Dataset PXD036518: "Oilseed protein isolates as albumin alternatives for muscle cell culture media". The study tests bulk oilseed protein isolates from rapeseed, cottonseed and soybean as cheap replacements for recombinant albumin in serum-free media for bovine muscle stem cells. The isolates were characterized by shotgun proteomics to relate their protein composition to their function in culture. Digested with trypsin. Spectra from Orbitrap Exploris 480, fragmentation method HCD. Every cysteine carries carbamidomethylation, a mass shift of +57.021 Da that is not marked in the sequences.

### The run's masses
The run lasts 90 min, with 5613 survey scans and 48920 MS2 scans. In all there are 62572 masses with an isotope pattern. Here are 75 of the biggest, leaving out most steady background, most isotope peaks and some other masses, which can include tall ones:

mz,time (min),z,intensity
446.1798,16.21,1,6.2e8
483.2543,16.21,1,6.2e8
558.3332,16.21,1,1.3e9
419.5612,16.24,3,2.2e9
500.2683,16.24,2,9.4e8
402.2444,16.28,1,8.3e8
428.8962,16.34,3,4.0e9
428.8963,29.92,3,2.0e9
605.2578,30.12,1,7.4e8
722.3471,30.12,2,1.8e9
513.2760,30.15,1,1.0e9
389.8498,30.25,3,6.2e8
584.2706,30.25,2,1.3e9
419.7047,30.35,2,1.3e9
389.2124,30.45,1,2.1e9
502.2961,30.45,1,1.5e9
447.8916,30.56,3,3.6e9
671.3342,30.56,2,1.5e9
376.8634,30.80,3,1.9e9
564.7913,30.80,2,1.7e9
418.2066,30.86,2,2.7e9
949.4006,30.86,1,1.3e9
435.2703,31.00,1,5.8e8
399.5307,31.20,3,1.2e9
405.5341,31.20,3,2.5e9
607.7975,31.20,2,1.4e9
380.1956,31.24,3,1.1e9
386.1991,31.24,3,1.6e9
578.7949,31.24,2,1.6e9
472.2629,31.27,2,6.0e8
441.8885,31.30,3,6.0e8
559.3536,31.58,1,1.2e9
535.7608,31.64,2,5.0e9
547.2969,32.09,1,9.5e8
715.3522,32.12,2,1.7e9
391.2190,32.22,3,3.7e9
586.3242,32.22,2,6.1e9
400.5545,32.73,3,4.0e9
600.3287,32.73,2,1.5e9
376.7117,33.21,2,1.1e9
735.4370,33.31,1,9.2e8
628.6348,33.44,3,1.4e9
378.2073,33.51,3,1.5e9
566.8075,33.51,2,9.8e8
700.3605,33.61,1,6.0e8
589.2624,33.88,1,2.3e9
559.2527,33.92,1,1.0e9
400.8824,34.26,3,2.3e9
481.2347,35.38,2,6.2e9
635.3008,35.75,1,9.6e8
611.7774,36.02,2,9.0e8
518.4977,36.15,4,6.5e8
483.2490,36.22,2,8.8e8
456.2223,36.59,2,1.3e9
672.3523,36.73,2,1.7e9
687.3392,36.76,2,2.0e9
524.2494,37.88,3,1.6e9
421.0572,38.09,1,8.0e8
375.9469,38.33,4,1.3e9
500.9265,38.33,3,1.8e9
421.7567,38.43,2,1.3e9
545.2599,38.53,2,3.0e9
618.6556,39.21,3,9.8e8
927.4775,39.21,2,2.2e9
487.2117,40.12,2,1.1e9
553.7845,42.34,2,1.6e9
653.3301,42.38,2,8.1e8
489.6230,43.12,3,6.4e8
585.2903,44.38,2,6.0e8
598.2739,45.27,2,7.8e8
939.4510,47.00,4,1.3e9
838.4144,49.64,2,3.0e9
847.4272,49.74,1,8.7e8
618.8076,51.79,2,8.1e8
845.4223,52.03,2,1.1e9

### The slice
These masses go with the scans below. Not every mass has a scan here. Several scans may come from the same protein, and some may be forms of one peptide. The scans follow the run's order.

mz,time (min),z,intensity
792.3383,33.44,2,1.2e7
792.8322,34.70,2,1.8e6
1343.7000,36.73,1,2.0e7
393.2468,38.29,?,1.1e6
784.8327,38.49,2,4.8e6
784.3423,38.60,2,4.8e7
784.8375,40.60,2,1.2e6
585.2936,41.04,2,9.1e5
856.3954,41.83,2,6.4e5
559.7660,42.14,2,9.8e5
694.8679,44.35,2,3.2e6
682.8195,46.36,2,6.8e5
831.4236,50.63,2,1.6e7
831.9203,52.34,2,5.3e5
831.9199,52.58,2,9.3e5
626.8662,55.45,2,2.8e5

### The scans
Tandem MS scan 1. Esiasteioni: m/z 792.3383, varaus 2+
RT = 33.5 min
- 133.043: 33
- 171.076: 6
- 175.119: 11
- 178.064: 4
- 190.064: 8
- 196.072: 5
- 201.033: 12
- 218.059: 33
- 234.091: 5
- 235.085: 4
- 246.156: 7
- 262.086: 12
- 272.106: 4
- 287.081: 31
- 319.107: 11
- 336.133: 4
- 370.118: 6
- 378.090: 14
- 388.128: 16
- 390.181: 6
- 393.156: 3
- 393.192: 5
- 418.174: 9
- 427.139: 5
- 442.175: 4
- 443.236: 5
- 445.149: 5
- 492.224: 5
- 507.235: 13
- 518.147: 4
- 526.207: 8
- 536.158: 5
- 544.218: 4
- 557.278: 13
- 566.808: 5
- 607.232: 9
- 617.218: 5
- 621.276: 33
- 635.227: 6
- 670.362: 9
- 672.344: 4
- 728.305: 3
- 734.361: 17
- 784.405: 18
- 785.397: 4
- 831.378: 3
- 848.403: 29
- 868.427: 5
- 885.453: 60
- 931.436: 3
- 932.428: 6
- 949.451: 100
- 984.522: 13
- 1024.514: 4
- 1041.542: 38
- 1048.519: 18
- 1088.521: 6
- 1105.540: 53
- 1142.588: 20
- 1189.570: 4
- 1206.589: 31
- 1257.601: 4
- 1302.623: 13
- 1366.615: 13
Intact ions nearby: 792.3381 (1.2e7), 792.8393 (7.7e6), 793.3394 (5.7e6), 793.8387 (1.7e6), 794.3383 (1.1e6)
Peak assignments: [(949.451, "y8"), (885.453, "y8-CH4SO"), (1105.540, "y10"), (1041.542, "y10-CH4SO"), (621.276, "y5"), (133.043, "imm(C(cam))"), (218.059, "b2"), (1206.589, "y11"), (848.403, "y7"), (1142.588, "y11-CH4SO"), (1048.519, "y9"), (784.405, "y7-CH4SO"), (734.361, "y6"), (378.090, "b3"), (1366.615, "y12"), (984.522, "y9-CH4SO"), (507.235, "y4"), (557.278, "y5-CH4SO"), (1302.623, "y12-CH4SO"), (262.086, "int(CT)"), (175.119, "y1"), (319.107, "int(CTG)"), (418.174, "int(CTGV)"), (607.232, "a6"), (670.362, "y6-CH4SO"), (190.064, "a2"), (246.156, "y2"), (1088.521, "y10-NH3"), (932.428, "y8-NH3"), (635.227, "b6"), (393.192, "y3"), (617.218, "b6-H2O"), (443.236, "y4-CH4SO"), (536.158, "b5"), (234.091, "int(CT-CO)"), (1189.570, "y11-NH3"), (518.147, "b5-H2O"), (931.436, "y8-H2O"), (831.378, "y7-NH3")]
Potential peptides: {"GCCTGVTNLNNM[Oxidation]AR": 0.99}

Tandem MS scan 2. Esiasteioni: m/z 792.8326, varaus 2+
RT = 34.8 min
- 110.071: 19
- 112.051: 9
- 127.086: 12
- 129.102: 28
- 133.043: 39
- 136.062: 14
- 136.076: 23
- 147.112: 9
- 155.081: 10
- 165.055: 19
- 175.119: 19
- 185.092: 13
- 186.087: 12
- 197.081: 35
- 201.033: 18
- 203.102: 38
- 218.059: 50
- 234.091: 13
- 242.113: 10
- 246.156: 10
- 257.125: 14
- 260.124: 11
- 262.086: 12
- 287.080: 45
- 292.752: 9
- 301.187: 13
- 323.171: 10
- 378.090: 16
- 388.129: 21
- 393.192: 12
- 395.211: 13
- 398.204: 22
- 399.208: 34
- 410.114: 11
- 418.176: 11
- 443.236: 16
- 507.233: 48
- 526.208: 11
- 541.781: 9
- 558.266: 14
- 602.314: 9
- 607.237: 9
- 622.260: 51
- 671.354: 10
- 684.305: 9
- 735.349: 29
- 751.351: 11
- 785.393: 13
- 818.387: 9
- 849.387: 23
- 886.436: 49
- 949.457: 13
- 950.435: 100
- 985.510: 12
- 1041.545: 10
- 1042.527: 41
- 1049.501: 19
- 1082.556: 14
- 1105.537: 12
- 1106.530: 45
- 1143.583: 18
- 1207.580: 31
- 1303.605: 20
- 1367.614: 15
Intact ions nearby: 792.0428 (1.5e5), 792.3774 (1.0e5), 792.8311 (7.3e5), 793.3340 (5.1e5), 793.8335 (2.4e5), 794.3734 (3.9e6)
Relative to scan 1, the neutral mass is about 0.99 Da heavier. Recurring here: scan 1's b2, b3, y1, y2, y3 and y4. Moved by the same mass: scan 1's y5 to 622.260, y6 to 735.349, y7 to 849.387, y8 to 950.435, y9 to 1049.501.
Peak assignments: [(950.435, "y8"), (622.260, "y5"), (218.059, "b2"), (886.436, "y8-CH4SO"), (507.233, "y4"), (1106.530, "y10"), (1042.527, "y10-CH4SO"), (133.043, "imm(C(cam))"), (1207.580, "y11"), (735.349, "y6"), (849.387, "y7"), (1303.605, "y12-CH4SO"), (1049.501, "y9"), (175.119, "y1"), (378.090, "b3"), (443.236, "y4-CH4SO"), (1367.614, "y12"), (558.266, "y5-CH4SO"), (785.393, "y7-CH4SO"), (393.192, "y3"), (985.510, "y9-CH4SO"), (418.176, "int(CTGV)"), (246.156, "y2"), (684.305, "y12 2+")]
Potential peptides: {"GCCTGVTNLN[Deamidated]NM[Oxidation]AR": 0.90, "GCCTGVTNLNN[Deamidated]M[Oxidation]AR": 0.10}
Same sequence; the site is what is uncertain.

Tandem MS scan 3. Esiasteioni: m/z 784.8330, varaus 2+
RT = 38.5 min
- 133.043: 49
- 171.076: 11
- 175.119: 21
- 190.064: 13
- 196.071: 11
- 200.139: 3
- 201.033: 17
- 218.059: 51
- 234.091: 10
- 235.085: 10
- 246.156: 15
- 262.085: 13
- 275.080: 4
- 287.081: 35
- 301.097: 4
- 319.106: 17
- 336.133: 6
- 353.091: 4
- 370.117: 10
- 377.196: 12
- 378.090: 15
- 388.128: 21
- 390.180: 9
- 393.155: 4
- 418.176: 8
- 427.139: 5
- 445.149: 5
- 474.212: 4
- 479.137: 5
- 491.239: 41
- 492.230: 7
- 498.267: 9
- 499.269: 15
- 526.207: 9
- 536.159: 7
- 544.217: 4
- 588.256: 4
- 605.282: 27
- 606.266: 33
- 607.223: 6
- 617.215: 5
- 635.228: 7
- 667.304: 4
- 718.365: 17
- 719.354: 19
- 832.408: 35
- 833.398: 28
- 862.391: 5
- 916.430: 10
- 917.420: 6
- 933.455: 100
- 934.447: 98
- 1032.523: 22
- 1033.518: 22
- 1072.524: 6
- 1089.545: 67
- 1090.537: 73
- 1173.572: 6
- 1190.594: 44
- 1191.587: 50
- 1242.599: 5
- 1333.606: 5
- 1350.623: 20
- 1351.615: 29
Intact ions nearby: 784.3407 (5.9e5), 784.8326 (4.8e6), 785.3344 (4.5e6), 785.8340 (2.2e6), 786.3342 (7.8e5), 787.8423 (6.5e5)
Peak assignments: [(934.447, "y8"), (1090.537, "y10"), (218.059, "b2"), (1191.587, "y11"), (133.043, "imm(C(cam))"), (491.239, "y4"), (606.266, "y5"), (1351.615, "y12"), (833.398, "y7"), (1033.518, "y9"), (175.119, "y1"), (719.354, "y6"), (319.106, "int(CTG)"), (246.156, "y2"), (378.090, "b3"), (262.085, "int(CT)"), (190.064, "a2"), (377.196, "y3"), (234.091, "int(CT-CO)"), (916.430, "y8-H2O"), (418.176, "int(CTGV)"), (635.228, "b6"), (536.159, "b5"), (1072.524, "y10-H2O"), (1173.572, "y11-H2O"), (917.420, "y8-NH3"), (479.137, "b4"), (617.215, "b6-H2O"), (1333.606, "y12-H2O"), (474.212, "y4-NH3"), (667.304, "y12-H2O 2+"), (301.097, "int(CTG-H2O)")]
Potential peptides: {"GCCTGVTNLN[Deamidated]NMAR": 0.45, "GCCTGVTN[Deamidated]LNNMAR": 0.45}
Same sequence; the site is what is uncertain.

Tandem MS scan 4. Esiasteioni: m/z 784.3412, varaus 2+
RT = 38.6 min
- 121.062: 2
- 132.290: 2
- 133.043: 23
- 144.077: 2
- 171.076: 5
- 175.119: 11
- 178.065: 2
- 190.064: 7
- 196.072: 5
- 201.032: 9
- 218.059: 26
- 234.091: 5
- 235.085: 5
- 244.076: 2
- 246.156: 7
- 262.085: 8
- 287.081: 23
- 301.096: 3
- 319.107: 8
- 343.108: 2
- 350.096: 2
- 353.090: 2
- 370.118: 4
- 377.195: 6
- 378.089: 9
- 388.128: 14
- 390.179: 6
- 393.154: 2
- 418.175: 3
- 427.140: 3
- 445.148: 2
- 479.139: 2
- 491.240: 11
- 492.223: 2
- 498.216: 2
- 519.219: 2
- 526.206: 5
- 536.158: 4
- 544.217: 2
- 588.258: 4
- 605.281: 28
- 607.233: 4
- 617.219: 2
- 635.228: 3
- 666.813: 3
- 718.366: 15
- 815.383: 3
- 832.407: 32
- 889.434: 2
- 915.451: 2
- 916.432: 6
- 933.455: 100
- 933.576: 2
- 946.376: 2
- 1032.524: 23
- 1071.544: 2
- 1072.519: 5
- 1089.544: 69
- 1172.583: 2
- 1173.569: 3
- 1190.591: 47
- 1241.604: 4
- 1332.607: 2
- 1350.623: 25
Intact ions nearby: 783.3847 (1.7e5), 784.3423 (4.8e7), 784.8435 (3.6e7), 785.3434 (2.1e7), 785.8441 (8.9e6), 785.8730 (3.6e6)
Relative to scan 1, this peptide measures about 15.99 Da lighter. Recurring here: that scan's b2, b3, b5, b6, y1 and y2. Moved by the same mass: that scan's y3 to 377.195, y4 to 491.240, y5 to 605.281, y6 to 718.366, y7 to 832.407.
Peak assignments: [(933.455, "y8"), (1089.544, "y10"), (1190.591, "y11"), (832.407, "y7"), (605.281, "y5"), (218.059, "b2"), (1350.623, "y12"), (133.043, "imm(C(cam))"), (1032.524, "y9"), (718.366, "y6"), (175.119, "y1"), (491.240, "y4"), (378.089, "b3"), (319.107, "int(CTG)"), (262.085, "int(CT)"), (246.156, "y2"), (190.064, "a2"), (916.432, "y8-NH3"), (377.195, "y3"), (1072.519, "y10-NH3"), (234.091, "int(CT-CO)"), (607.233, "a6"), (588.258, "y5-NH3"), (536.158, "b5"), (418.175, "int(CTGV)"), (1173.569, "y11-NH3"), (635.228, "b6"), (301.096, "int(CTG-H2O)"), (815.383, "y7-NH3"), (666.813, "y12-H2O 2+"), (617.219, "b6-H2O"), (244.076, "int(CT-H2O)"), (479.139, "b4"), (1172.583, "y11-H2O"), (1332.607, "y12-H2O"), (915.451, "y8-H2O"), (1071.544, "y10-H2O"), (946.376, "b9-NH3"), (350.096, "a3")]
Potential peptides: {"GCCTGVTNLNNMAR": 0.99}

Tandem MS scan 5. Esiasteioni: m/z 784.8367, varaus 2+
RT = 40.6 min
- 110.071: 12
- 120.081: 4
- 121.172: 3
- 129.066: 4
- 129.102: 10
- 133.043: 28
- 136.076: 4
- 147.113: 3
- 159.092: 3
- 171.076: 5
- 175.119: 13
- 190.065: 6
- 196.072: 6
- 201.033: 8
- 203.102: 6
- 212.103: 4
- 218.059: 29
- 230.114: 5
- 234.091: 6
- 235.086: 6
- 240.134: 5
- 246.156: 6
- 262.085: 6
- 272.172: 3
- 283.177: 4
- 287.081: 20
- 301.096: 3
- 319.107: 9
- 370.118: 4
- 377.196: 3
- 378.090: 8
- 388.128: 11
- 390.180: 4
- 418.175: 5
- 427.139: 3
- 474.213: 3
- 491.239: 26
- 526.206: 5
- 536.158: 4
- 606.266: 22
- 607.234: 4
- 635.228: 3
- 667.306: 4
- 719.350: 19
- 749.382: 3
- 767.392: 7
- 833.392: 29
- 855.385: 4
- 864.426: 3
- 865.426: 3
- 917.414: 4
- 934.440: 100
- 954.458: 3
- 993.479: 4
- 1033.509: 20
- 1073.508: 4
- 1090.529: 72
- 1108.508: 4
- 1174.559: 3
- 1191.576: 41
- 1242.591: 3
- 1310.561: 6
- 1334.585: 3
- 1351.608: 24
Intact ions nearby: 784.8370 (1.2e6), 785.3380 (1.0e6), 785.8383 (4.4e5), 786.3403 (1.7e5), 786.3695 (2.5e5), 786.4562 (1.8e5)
Against scan 4, the neutral mass is about 0.99 Da heavier. Shared peaks include scan 4's b2, b3, b5, b6, y1, y2, y3 and y4. Moved by the same mass: that scan's y5 to 606.266, y6 to 719.350, y7 to 833.392, y8 to 934.440, y9 to 1033.509.
Peak assignments: [(934.440, "y8"), (1090.529, "y10"), (1191.576, "y11"), (218.059, "b2"), (833.392, "y7"), (133.043, "imm(C(cam))"), (491.239, "y4"), (1351.608, "y12"), (606.266, "y5"), (1033.509, "y9"), (719.350, "y6"), (175.119, "y1"), (319.107, "int(CTG)"), (378.090, "b3"), (190.065, "a2"), (262.085, "int(CT)"), (234.091, "int(CT-CO)"), (246.156, "y2"), (418.175, "int(CTGV)"), (917.414, "y8-NH3"), (1073.508, "y10-NH3"), (667.306, "y12-H2O 2+"), (536.158, "b5"), (607.234, "a6"), (377.196, "y3"), (301.096, "int(CTG-H2O)"), (635.228, "b6"), (474.213, "y4-NH3"), (1174.559, "y11-NH3"), (1334.585, "y12-NH3")]
Potential peptides: {"GCCTGVTNLN[Deamidated]NMAR": 0.99}

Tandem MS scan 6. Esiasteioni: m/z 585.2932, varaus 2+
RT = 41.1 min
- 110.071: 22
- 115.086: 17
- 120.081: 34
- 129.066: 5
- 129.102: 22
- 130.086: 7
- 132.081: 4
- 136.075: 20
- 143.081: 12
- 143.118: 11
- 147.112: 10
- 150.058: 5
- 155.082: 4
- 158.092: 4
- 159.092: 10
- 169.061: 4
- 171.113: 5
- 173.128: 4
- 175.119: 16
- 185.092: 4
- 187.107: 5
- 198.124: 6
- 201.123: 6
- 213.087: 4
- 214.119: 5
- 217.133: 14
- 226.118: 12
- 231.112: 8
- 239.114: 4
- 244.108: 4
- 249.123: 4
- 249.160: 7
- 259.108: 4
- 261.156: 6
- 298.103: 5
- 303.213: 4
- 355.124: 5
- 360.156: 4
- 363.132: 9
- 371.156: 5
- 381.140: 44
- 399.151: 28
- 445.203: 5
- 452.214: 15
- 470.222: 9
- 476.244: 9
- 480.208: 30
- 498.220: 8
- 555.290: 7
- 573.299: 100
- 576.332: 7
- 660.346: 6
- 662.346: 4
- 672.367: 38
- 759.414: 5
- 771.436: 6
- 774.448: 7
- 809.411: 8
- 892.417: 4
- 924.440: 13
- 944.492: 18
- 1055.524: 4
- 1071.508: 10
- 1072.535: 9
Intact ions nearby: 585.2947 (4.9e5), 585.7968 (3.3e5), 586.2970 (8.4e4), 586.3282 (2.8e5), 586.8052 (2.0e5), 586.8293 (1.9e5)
Peak assignments: [(573.299, "y7"), (381.140, "b4-H2O"), (672.367, "y8"), (480.208, "b5-H2O"), (399.151, "b4"), (129.102, "y1-H2O"), (147.112, "y1"), (470.222, "a5"), (476.244, "y6"), (498.220, "b5"), (130.086, "y1-NH3"), (555.290, "y7-H2O"), (261.156, "y3"), (201.123, "int(TV)"), (771.436, "y9"), (187.107, "y2-NH3"), (298.103, "b3"), (371.156, "a4"), (169.061, "b2"), (155.082, "int(PG)"), (173.128, "int(TV-CO)")]
Potential peptides: {"[Gln->pyro-Glu]-QGETVVPGGTGGK": 0.99}

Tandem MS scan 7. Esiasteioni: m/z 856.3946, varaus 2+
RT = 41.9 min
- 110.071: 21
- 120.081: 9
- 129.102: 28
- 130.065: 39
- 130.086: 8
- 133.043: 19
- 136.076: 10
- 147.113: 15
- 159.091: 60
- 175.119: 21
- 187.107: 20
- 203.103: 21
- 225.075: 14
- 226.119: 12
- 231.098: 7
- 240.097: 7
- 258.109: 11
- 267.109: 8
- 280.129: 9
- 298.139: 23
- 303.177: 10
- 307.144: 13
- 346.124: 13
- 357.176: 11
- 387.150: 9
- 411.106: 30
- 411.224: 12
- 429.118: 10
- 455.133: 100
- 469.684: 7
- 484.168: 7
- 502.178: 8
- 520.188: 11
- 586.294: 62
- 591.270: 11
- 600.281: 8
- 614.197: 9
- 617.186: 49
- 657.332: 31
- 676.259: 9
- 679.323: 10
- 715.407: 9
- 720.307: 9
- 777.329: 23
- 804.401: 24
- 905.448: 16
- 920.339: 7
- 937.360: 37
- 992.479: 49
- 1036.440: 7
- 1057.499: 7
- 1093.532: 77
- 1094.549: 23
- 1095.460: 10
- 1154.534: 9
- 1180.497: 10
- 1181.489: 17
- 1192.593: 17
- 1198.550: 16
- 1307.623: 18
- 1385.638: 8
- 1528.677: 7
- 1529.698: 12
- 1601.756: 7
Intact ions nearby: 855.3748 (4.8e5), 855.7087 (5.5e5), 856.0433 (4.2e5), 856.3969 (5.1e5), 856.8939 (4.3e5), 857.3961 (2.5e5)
Peak assignments: [(1093.532, "y10"), (586.294, "y5"), (992.479, "y9"), (657.332, "y6"), (804.401, "y7"), (175.119, "y1"), (1307.623, "y12"), (1192.593, "y11"), (905.448, "y8"), (346.124, "int(TED)"), (226.119, "int(APG)"), (258.109, "b3-H2O"), (520.188, "b5"), (303.177, "y2"), (720.307, "b7"), (120.081, "imm(F)"), (387.150, "b4-H2O"), (502.178, "b5-H2O")]
Potential peptides: {"SSTEDVTSTFAPGEQR": 0.99}

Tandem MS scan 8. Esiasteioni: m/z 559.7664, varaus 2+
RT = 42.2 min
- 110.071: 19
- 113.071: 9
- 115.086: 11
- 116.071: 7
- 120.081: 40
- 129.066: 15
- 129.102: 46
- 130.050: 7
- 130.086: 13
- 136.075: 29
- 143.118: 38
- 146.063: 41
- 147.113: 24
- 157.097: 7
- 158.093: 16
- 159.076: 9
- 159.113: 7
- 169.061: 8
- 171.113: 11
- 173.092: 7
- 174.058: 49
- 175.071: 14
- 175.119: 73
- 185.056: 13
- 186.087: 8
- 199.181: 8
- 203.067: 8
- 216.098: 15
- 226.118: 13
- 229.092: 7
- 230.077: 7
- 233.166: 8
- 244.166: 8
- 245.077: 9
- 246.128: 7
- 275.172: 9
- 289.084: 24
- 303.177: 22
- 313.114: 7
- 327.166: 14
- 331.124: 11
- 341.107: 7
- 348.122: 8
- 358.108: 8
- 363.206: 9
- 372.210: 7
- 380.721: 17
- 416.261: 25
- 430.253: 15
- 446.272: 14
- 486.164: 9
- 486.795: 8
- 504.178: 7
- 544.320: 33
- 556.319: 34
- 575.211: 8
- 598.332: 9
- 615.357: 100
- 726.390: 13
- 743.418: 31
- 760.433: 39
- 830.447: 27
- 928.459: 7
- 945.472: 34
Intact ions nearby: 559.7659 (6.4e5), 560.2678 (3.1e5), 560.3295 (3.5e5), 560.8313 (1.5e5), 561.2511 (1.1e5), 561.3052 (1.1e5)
Peak assignments: [(615.357, "y5"), (175.119, "y1"), (174.058, "b1"), (146.063, "a1"), (945.472, "y8"), (544.320, "y4"), (743.418, "y6"), (830.447, "y7"), (416.261, "y3"), (289.084, "b2"), (303.177, "y2"), (158.093, "y1-NH3"), (216.098, "int(SQ)"), (175.071, "int(DS-CO)"), (726.390, "y6-NH3"), (185.056, "int(DS-H2O)"), (331.124, "int(DSQ)"), (486.164, "b4-H2O"), (598.332, "y5-NH3"), (348.122, "a3"), (203.067, "int(DS)"), (358.108, "b3-H2O"), (575.211, "b5"), (313.114, "int(DSQ-H2O)"), (504.178, "b4"), (372.210, "y6 2+")]
Potential peptides: {"[Acetyl]-MDSQAQLQR": 0.99}

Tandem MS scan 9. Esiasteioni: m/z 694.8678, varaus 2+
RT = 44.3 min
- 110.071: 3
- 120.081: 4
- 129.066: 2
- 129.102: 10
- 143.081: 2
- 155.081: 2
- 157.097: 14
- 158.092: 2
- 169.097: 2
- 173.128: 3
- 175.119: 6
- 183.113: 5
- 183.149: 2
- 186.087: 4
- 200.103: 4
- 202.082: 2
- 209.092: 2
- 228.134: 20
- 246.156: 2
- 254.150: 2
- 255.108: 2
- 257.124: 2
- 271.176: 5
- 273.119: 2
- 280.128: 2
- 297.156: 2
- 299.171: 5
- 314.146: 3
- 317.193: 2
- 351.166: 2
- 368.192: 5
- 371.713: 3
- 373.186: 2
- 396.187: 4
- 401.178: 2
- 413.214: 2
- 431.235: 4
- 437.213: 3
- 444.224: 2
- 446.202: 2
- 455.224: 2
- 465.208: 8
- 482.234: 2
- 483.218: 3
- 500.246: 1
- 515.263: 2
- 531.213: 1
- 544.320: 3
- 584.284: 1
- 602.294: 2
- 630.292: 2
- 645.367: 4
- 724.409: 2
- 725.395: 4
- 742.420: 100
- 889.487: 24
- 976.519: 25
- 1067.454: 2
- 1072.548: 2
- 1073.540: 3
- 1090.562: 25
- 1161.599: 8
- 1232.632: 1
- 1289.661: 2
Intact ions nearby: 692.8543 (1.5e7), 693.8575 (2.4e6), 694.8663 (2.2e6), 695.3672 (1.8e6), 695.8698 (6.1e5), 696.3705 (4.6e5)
Peak assignments: [(742.420, "y7"), (976.519, "y9"), (1090.562, "y10"), (889.487, "y8"), (228.134, "b3"), (157.097, "b2"), (129.102, "a2"), (1161.599, "y11"), (175.119, "y1"), (271.176, "a4"), (299.171, "b4"), (120.081, "imm(F)"), (396.187, "b5-NH3"), (645.367, "y6"), (725.395, "y7-NH3"), (186.087, "int(AN)"), (431.235, "y4"), (200.103, "int(GAA)"), (1073.540, "y10-NH3"), (371.713, "y7 2+"), (544.320, "y5"), (483.218, "b6-NH3"), (314.146, "int(GAAN)"), (630.292, "b7-NH3"), (273.119, "int(ANS)"), (1289.661, "y13"), (317.193, "y3"), (257.124, "int(AAN)"), (724.409, "y7-H2O"), (1072.548, "b11"), (413.214, "b5"), (202.082, "int(NS)"), (129.066, "int(GA)"), (482.234, "b6-H2O"), (255.108, "int(ANS-H2O)"), (143.081, "int(AA)"), (246.156, "y2"), (446.202, "int(NSFP)"), (158.092, "y1-NH3"), (500.246, "b6"), (1232.632, "y12")]
Potential peptides: {"VGAANSFPTLNAAR": 0.99}

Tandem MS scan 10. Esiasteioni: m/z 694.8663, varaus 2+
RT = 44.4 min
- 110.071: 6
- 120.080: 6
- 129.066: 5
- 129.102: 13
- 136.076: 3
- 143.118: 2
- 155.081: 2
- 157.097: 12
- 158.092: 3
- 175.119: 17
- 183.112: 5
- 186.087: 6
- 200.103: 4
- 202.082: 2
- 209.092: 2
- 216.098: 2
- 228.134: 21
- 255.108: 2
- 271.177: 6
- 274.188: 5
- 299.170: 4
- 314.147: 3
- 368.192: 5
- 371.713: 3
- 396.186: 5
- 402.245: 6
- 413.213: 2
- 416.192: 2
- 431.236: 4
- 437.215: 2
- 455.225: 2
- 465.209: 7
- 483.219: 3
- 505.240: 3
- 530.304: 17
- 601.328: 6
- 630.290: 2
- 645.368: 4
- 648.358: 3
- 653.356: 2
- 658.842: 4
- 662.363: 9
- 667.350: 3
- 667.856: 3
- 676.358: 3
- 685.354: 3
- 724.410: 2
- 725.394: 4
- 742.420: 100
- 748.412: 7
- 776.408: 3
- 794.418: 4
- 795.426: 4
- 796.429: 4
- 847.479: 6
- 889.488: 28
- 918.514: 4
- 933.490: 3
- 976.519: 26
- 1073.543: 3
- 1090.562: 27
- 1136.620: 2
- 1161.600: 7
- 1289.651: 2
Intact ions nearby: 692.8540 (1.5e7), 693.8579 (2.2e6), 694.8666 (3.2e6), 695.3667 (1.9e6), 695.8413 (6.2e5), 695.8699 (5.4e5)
The same precursor as scan 9 and at about the same time. The peaks in common include scan 9's y6, y7, y7 2+, y8, y9, y10, y11 and y13.
Peak assignments: [(742.420, "y7"), (889.488, "y8"), (1090.562, "y10"), (976.519, "y9"), (228.134, "b3"), (175.119, "y1"), (129.102, "a2"), (157.097, "b2"), (1161.600, "y11"), (120.080, "imm(F)"), (271.177, "a4"), (186.087, "int(AN)"), (396.186, "b5-NH3"), (129.066, "int(GA)"), (299.170, "b4"), (431.236, "y4"), (645.368, "y6"), (200.103, "int(GAA)"), (725.394, "y7-NH3"), (1073.543, "y10-NH3"), (371.713, "y7 2+"), (158.092, "y1-NH3"), (314.147, "int(GAAN)"), (483.219, "b6-NH3"), (724.410, "y7-H2O"), (1289.651, "y13"), (202.082, "int(NS)"), (630.290, "b7-NH3"), (413.213, "b5")]
Potential peptides: {"VGAANSFPTLNAAR": 0.99}

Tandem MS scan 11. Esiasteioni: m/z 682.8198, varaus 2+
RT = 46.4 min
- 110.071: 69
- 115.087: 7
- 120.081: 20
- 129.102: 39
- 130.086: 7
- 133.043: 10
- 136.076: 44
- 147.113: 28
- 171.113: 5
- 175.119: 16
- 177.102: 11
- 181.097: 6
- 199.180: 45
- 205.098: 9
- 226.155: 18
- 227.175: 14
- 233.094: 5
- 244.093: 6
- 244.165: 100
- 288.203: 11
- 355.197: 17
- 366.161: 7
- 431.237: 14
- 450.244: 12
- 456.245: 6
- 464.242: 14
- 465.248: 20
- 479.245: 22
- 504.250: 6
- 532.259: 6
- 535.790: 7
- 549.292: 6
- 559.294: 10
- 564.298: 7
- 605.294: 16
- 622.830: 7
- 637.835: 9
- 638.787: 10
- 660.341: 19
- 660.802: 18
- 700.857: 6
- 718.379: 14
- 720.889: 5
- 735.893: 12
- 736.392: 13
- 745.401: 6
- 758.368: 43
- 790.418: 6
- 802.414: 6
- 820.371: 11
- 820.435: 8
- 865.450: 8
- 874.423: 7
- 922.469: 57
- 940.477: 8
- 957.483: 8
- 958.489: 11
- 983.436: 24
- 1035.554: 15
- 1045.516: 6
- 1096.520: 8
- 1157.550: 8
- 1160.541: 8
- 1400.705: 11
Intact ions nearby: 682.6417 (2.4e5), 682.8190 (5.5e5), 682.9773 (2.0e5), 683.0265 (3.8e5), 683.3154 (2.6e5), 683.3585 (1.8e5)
Peak assignments: [(758.368, "y6"), (120.081, "imm(F)"), (175.119, "y1"), (958.489, "y8"), (177.102, "a2"), (288.203, "y2"), (205.098, "b2"), (1160.541, "y10"), (940.477, "y8-H2O"), (1045.516, "y9")]
Potential peptides: {"GFDSSLPEEDIR": 0.90}

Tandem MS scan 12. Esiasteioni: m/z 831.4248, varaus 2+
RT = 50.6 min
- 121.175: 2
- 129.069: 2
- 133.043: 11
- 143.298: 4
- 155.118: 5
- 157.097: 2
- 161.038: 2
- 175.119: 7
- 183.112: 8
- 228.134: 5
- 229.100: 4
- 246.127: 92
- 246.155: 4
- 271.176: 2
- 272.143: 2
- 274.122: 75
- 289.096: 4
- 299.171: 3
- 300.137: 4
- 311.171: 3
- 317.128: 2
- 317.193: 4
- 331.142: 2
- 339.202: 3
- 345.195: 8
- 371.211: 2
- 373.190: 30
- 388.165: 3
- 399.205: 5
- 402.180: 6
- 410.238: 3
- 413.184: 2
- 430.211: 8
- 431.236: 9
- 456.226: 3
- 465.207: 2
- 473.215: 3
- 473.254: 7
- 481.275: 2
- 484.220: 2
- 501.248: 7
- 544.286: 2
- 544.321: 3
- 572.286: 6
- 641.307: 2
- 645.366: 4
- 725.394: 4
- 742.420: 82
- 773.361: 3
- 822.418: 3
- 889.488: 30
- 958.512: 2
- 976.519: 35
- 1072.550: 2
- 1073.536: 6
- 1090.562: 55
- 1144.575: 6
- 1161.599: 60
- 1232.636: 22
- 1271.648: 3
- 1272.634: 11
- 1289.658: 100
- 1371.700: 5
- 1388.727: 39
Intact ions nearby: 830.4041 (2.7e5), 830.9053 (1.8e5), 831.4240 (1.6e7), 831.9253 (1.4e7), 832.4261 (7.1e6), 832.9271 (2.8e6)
Compared with scan 9, this peptide measures about 273.11 Da heavier. The peaks in common include that scan's y6, y7, y8, y9, y10, y11, y12 and y13. Shifted by that mass: scan 9's b2 to 430.211 (b4 here), b3 to 501.248 (b5 here), b4 to 572.286 (b6 here), b6 to 773.361 (b8 here).
Peak assignments: [(1289.658, "y13"), (246.127, "a2"), (742.420, "y7"), (274.122, "b2"), (1161.599, "y11"), (1090.562, "y10"), (1388.727, "y14"), (976.519, "y9"), (373.190, "b3"), (889.488, "y8"), (1232.636, "y12"), (1272.634, "y13-NH3"), (133.043, "a1"), (431.236, "y4"), (345.195, "a3"), (430.211, "b4"), (175.119, "y1"), (501.248, "b5"), (473.254, "a5"), (1144.575, "y11-NH3"), (1073.536, "y10-NH3"), (572.286, "b6"), (1371.700, "y14-NH3"), (228.134, "int(LN)"), (317.193, "y3"), (725.394, "y7-NH3"), (645.366, "y6"), (246.155, "y2"), (822.418, "parent-H2O 2+"), (1271.648, "y13-H2O"), (773.361, "b8"), (544.321, "y5"), (299.171, "int(LNA)"), (157.097, "int(VG)"), (958.512, "y9-H2O"), (1072.550, "y10-H2O")]
Potential peptides: {"CLVGAANSFPTLNAAR": 0.99}

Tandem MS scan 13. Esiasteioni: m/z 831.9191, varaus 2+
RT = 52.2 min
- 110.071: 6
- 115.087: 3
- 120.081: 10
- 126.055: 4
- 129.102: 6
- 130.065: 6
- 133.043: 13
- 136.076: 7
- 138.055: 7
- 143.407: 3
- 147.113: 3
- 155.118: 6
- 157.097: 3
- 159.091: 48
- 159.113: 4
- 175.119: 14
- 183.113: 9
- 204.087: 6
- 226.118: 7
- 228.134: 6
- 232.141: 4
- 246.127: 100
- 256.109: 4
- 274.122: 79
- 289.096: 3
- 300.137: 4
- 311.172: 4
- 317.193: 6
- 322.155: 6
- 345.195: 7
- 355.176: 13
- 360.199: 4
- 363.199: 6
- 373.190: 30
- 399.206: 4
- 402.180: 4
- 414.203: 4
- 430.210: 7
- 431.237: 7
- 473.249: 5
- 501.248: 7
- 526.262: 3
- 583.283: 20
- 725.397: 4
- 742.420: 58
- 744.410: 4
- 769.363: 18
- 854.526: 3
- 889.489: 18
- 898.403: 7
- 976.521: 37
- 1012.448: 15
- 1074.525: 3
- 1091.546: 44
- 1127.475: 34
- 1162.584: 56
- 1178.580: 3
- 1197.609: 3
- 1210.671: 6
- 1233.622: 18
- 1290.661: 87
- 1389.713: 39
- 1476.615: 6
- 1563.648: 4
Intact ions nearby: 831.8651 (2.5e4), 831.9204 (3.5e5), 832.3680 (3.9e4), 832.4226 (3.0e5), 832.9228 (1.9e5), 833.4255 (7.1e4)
Against scan 12, this peptide measures about 0.99 Da heavier. Recurring here: that scan's b4, b5, y1, y3, y4, y7, y8 and y9. Shifted by that mass: scan 12's y10 to 1091.546, y11 to 1162.584, y12 to 1233.622, y14 to 1389.713.
Peak assignments: [(246.127, "a2"), (274.122, "b2"), (742.420, "y7"), (1162.584, "y11"), (1091.546, "y10"), (1389.713, "y14"), (976.521, "y9"), (373.190, "b3"), (889.489, "y8"), (1233.622, "y12"), (175.119, "y1"), (355.176, "b3-H2O"), (133.043, "a1"), (120.081, "imm(F)"), (345.195, "a3"), (431.237, "y4"), (430.210, "b4"), (501.248, "b5"), (317.193, "y3"), (129.102, "int(VG-CO)"), (228.134, "int(LN)"), (725.397, "y7-NH3"), (256.109, "b2-H2O"), (157.097, "int(VG)"), (1074.525, "y10-NH3")]
Potential peptides: {"CLVGAAN[Deamidated]SFPTLNAAR": 0.99}

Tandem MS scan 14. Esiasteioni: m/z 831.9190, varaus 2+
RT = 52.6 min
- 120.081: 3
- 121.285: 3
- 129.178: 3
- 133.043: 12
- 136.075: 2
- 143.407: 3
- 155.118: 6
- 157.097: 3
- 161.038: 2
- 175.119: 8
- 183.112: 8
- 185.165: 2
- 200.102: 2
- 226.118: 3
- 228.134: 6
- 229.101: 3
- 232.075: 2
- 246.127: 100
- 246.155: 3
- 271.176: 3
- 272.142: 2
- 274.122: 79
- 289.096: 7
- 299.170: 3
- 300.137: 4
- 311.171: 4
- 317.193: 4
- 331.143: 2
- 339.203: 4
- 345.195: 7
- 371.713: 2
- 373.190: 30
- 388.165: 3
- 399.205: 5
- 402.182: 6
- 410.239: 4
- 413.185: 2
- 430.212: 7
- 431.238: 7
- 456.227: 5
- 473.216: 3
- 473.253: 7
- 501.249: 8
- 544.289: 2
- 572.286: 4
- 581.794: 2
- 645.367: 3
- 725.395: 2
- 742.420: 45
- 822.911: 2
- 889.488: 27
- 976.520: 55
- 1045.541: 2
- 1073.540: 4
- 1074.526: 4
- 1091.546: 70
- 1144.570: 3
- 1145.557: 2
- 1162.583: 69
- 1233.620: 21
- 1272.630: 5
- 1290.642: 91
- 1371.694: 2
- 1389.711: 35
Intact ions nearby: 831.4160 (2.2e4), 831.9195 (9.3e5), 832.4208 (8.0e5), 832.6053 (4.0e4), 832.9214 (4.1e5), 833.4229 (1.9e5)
The same precursor as scan 13 and at about the same time. Shared peaks include that scan's y4, y7, y8, y9, y10, y11, y12 and y14.
Peak assignments: [(246.127, "a2"), (1290.642, "y13"), (274.122, "b2"), (1091.546, "y10"), (1162.583, "y11"), (976.520, "y9"), (742.420, "y7"), (1389.711, "y14"), (373.190, "b3"), (889.488, "y8"), (1233.620, "y12"), (133.043, "a1"), (501.249, "b5"), (175.119, "y1"), (345.195, "a3"), (430.212, "b4"), (473.253, "a5"), (431.238, "y4"), (228.134, "int(LN)"), (1272.630, "y13-H2O"), (317.193, "y3"), (572.286, "b6"), (1074.526, "y10-NH3"), (1073.540, "y10-H2O"), (157.097, "int(VG)"), (1144.570, "y11-H2O"), (120.081, "imm(F)"), (246.155, "y2"), (299.170, "int(LNA)"), (645.367, "y6"), (822.911, "parent-H2O 2+"), (1145.557, "y11-NH3"), (725.395, "y7-NH3"), (1371.694, "y14-H2O"), (200.102, "int(GAA)"), (581.794, "y11 2+"), (544.289, "a6")]
Potential peptides: {"CLVGAAN[Deamidated]SFPTLNAAR": 0.99}

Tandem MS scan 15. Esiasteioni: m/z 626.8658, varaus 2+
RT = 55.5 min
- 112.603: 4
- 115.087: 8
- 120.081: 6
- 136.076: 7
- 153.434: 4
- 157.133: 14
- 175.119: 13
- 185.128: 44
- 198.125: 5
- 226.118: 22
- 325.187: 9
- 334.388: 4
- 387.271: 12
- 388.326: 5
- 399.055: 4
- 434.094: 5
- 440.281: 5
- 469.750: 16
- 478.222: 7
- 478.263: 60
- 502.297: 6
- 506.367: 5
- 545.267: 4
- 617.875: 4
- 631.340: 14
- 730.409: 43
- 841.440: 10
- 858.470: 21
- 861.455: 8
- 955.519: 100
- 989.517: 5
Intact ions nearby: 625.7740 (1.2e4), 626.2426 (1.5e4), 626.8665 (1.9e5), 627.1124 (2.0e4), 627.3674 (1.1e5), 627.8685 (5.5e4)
Peak assignments: [(955.519, "y8"), (478.263, "y8 2+"), (185.128, "b2"), (730.409, "y6"), (226.118, "int(PQ)"), (858.470, "y7"), (469.750, "y8-NH3 2+"), (631.340, "y5"), (157.133, "a2"), (175.119, "y1"), (387.271, "y3"), (841.440, "y7-NH3"), (325.187, "int(PQV)"), (502.297, "y4"), (198.125, "int(PQ-CO)")]
Potential peptides: {"LALPQVEDIVR": 0.99}

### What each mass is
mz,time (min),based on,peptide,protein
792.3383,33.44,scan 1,GCCTGVTNLNNM[Oxidation]AR,LTP2 (or a close relative)
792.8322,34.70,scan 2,GCCTGVTNLN[Deamidated]NM[Oxidation]AR (site uncertain),LTP2 (or a close relative)
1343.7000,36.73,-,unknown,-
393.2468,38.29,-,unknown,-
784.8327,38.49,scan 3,GCCTGVTNLN[Deamidated]NMAR (site uncertain),LTP2 (or a close relative)
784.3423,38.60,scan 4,GCCTGVTNLNNMAR,LTP2 (or a close relative)
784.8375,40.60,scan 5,GCCTGVTNLN[Deamidated]NMAR,LTP2 (or a close relative)
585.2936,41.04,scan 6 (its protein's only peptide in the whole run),[Gln->pyro-Glu]-QGETVVPGGTGGK,SLE2 (or a close relative) (rests on one peptide)
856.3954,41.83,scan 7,SSTEDVTSTFAPGEQR,Low-temperature-induced 65 kDa protein (A0ABQ7YSU0)
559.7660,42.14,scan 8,[Acetyl]-MDSQAQLQR,Low-temperature-induced 65 kDa protein (A0ABQ7YSU0)
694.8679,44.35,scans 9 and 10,VGAANSFPTLNAAR,LTP2
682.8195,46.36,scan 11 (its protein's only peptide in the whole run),GFDSSLPEEDIR,hypothetical protein (A0A816U8A6) (rests on one peptide)
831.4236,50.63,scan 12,CLVGAANSFPTLNAAR,LTP2
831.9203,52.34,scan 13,CLVGAAN[Deamidated]SFPTLNAAR,LTP2
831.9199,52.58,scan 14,CLVGAAN[Deamidated]SFPTLNAAR,LTP2
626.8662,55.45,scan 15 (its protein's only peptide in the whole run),LALPQVEDIVR,Pyruvate dehydrogenase E1 component subunit beta (A0A817B988) (rests on one peptide)

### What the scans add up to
- Scans 1, 2, 3, 4, 5, 9, 10, 12, 13 and 14: 3 peptides of Non-specific lipid-transfer protein 2 (LTP2, Q42615). These scans cover residues 52-65 and 76-91 of its 117 residues. 1 of the peptides could also come from a close relative.
- Scans 7 and 8: 2 peptides of Low-temperature-induced 65 kDa protein (HID58_078199, A0ABQ7YSU0). These scans cover residues 1-9 and 184-199 of its 562 residues.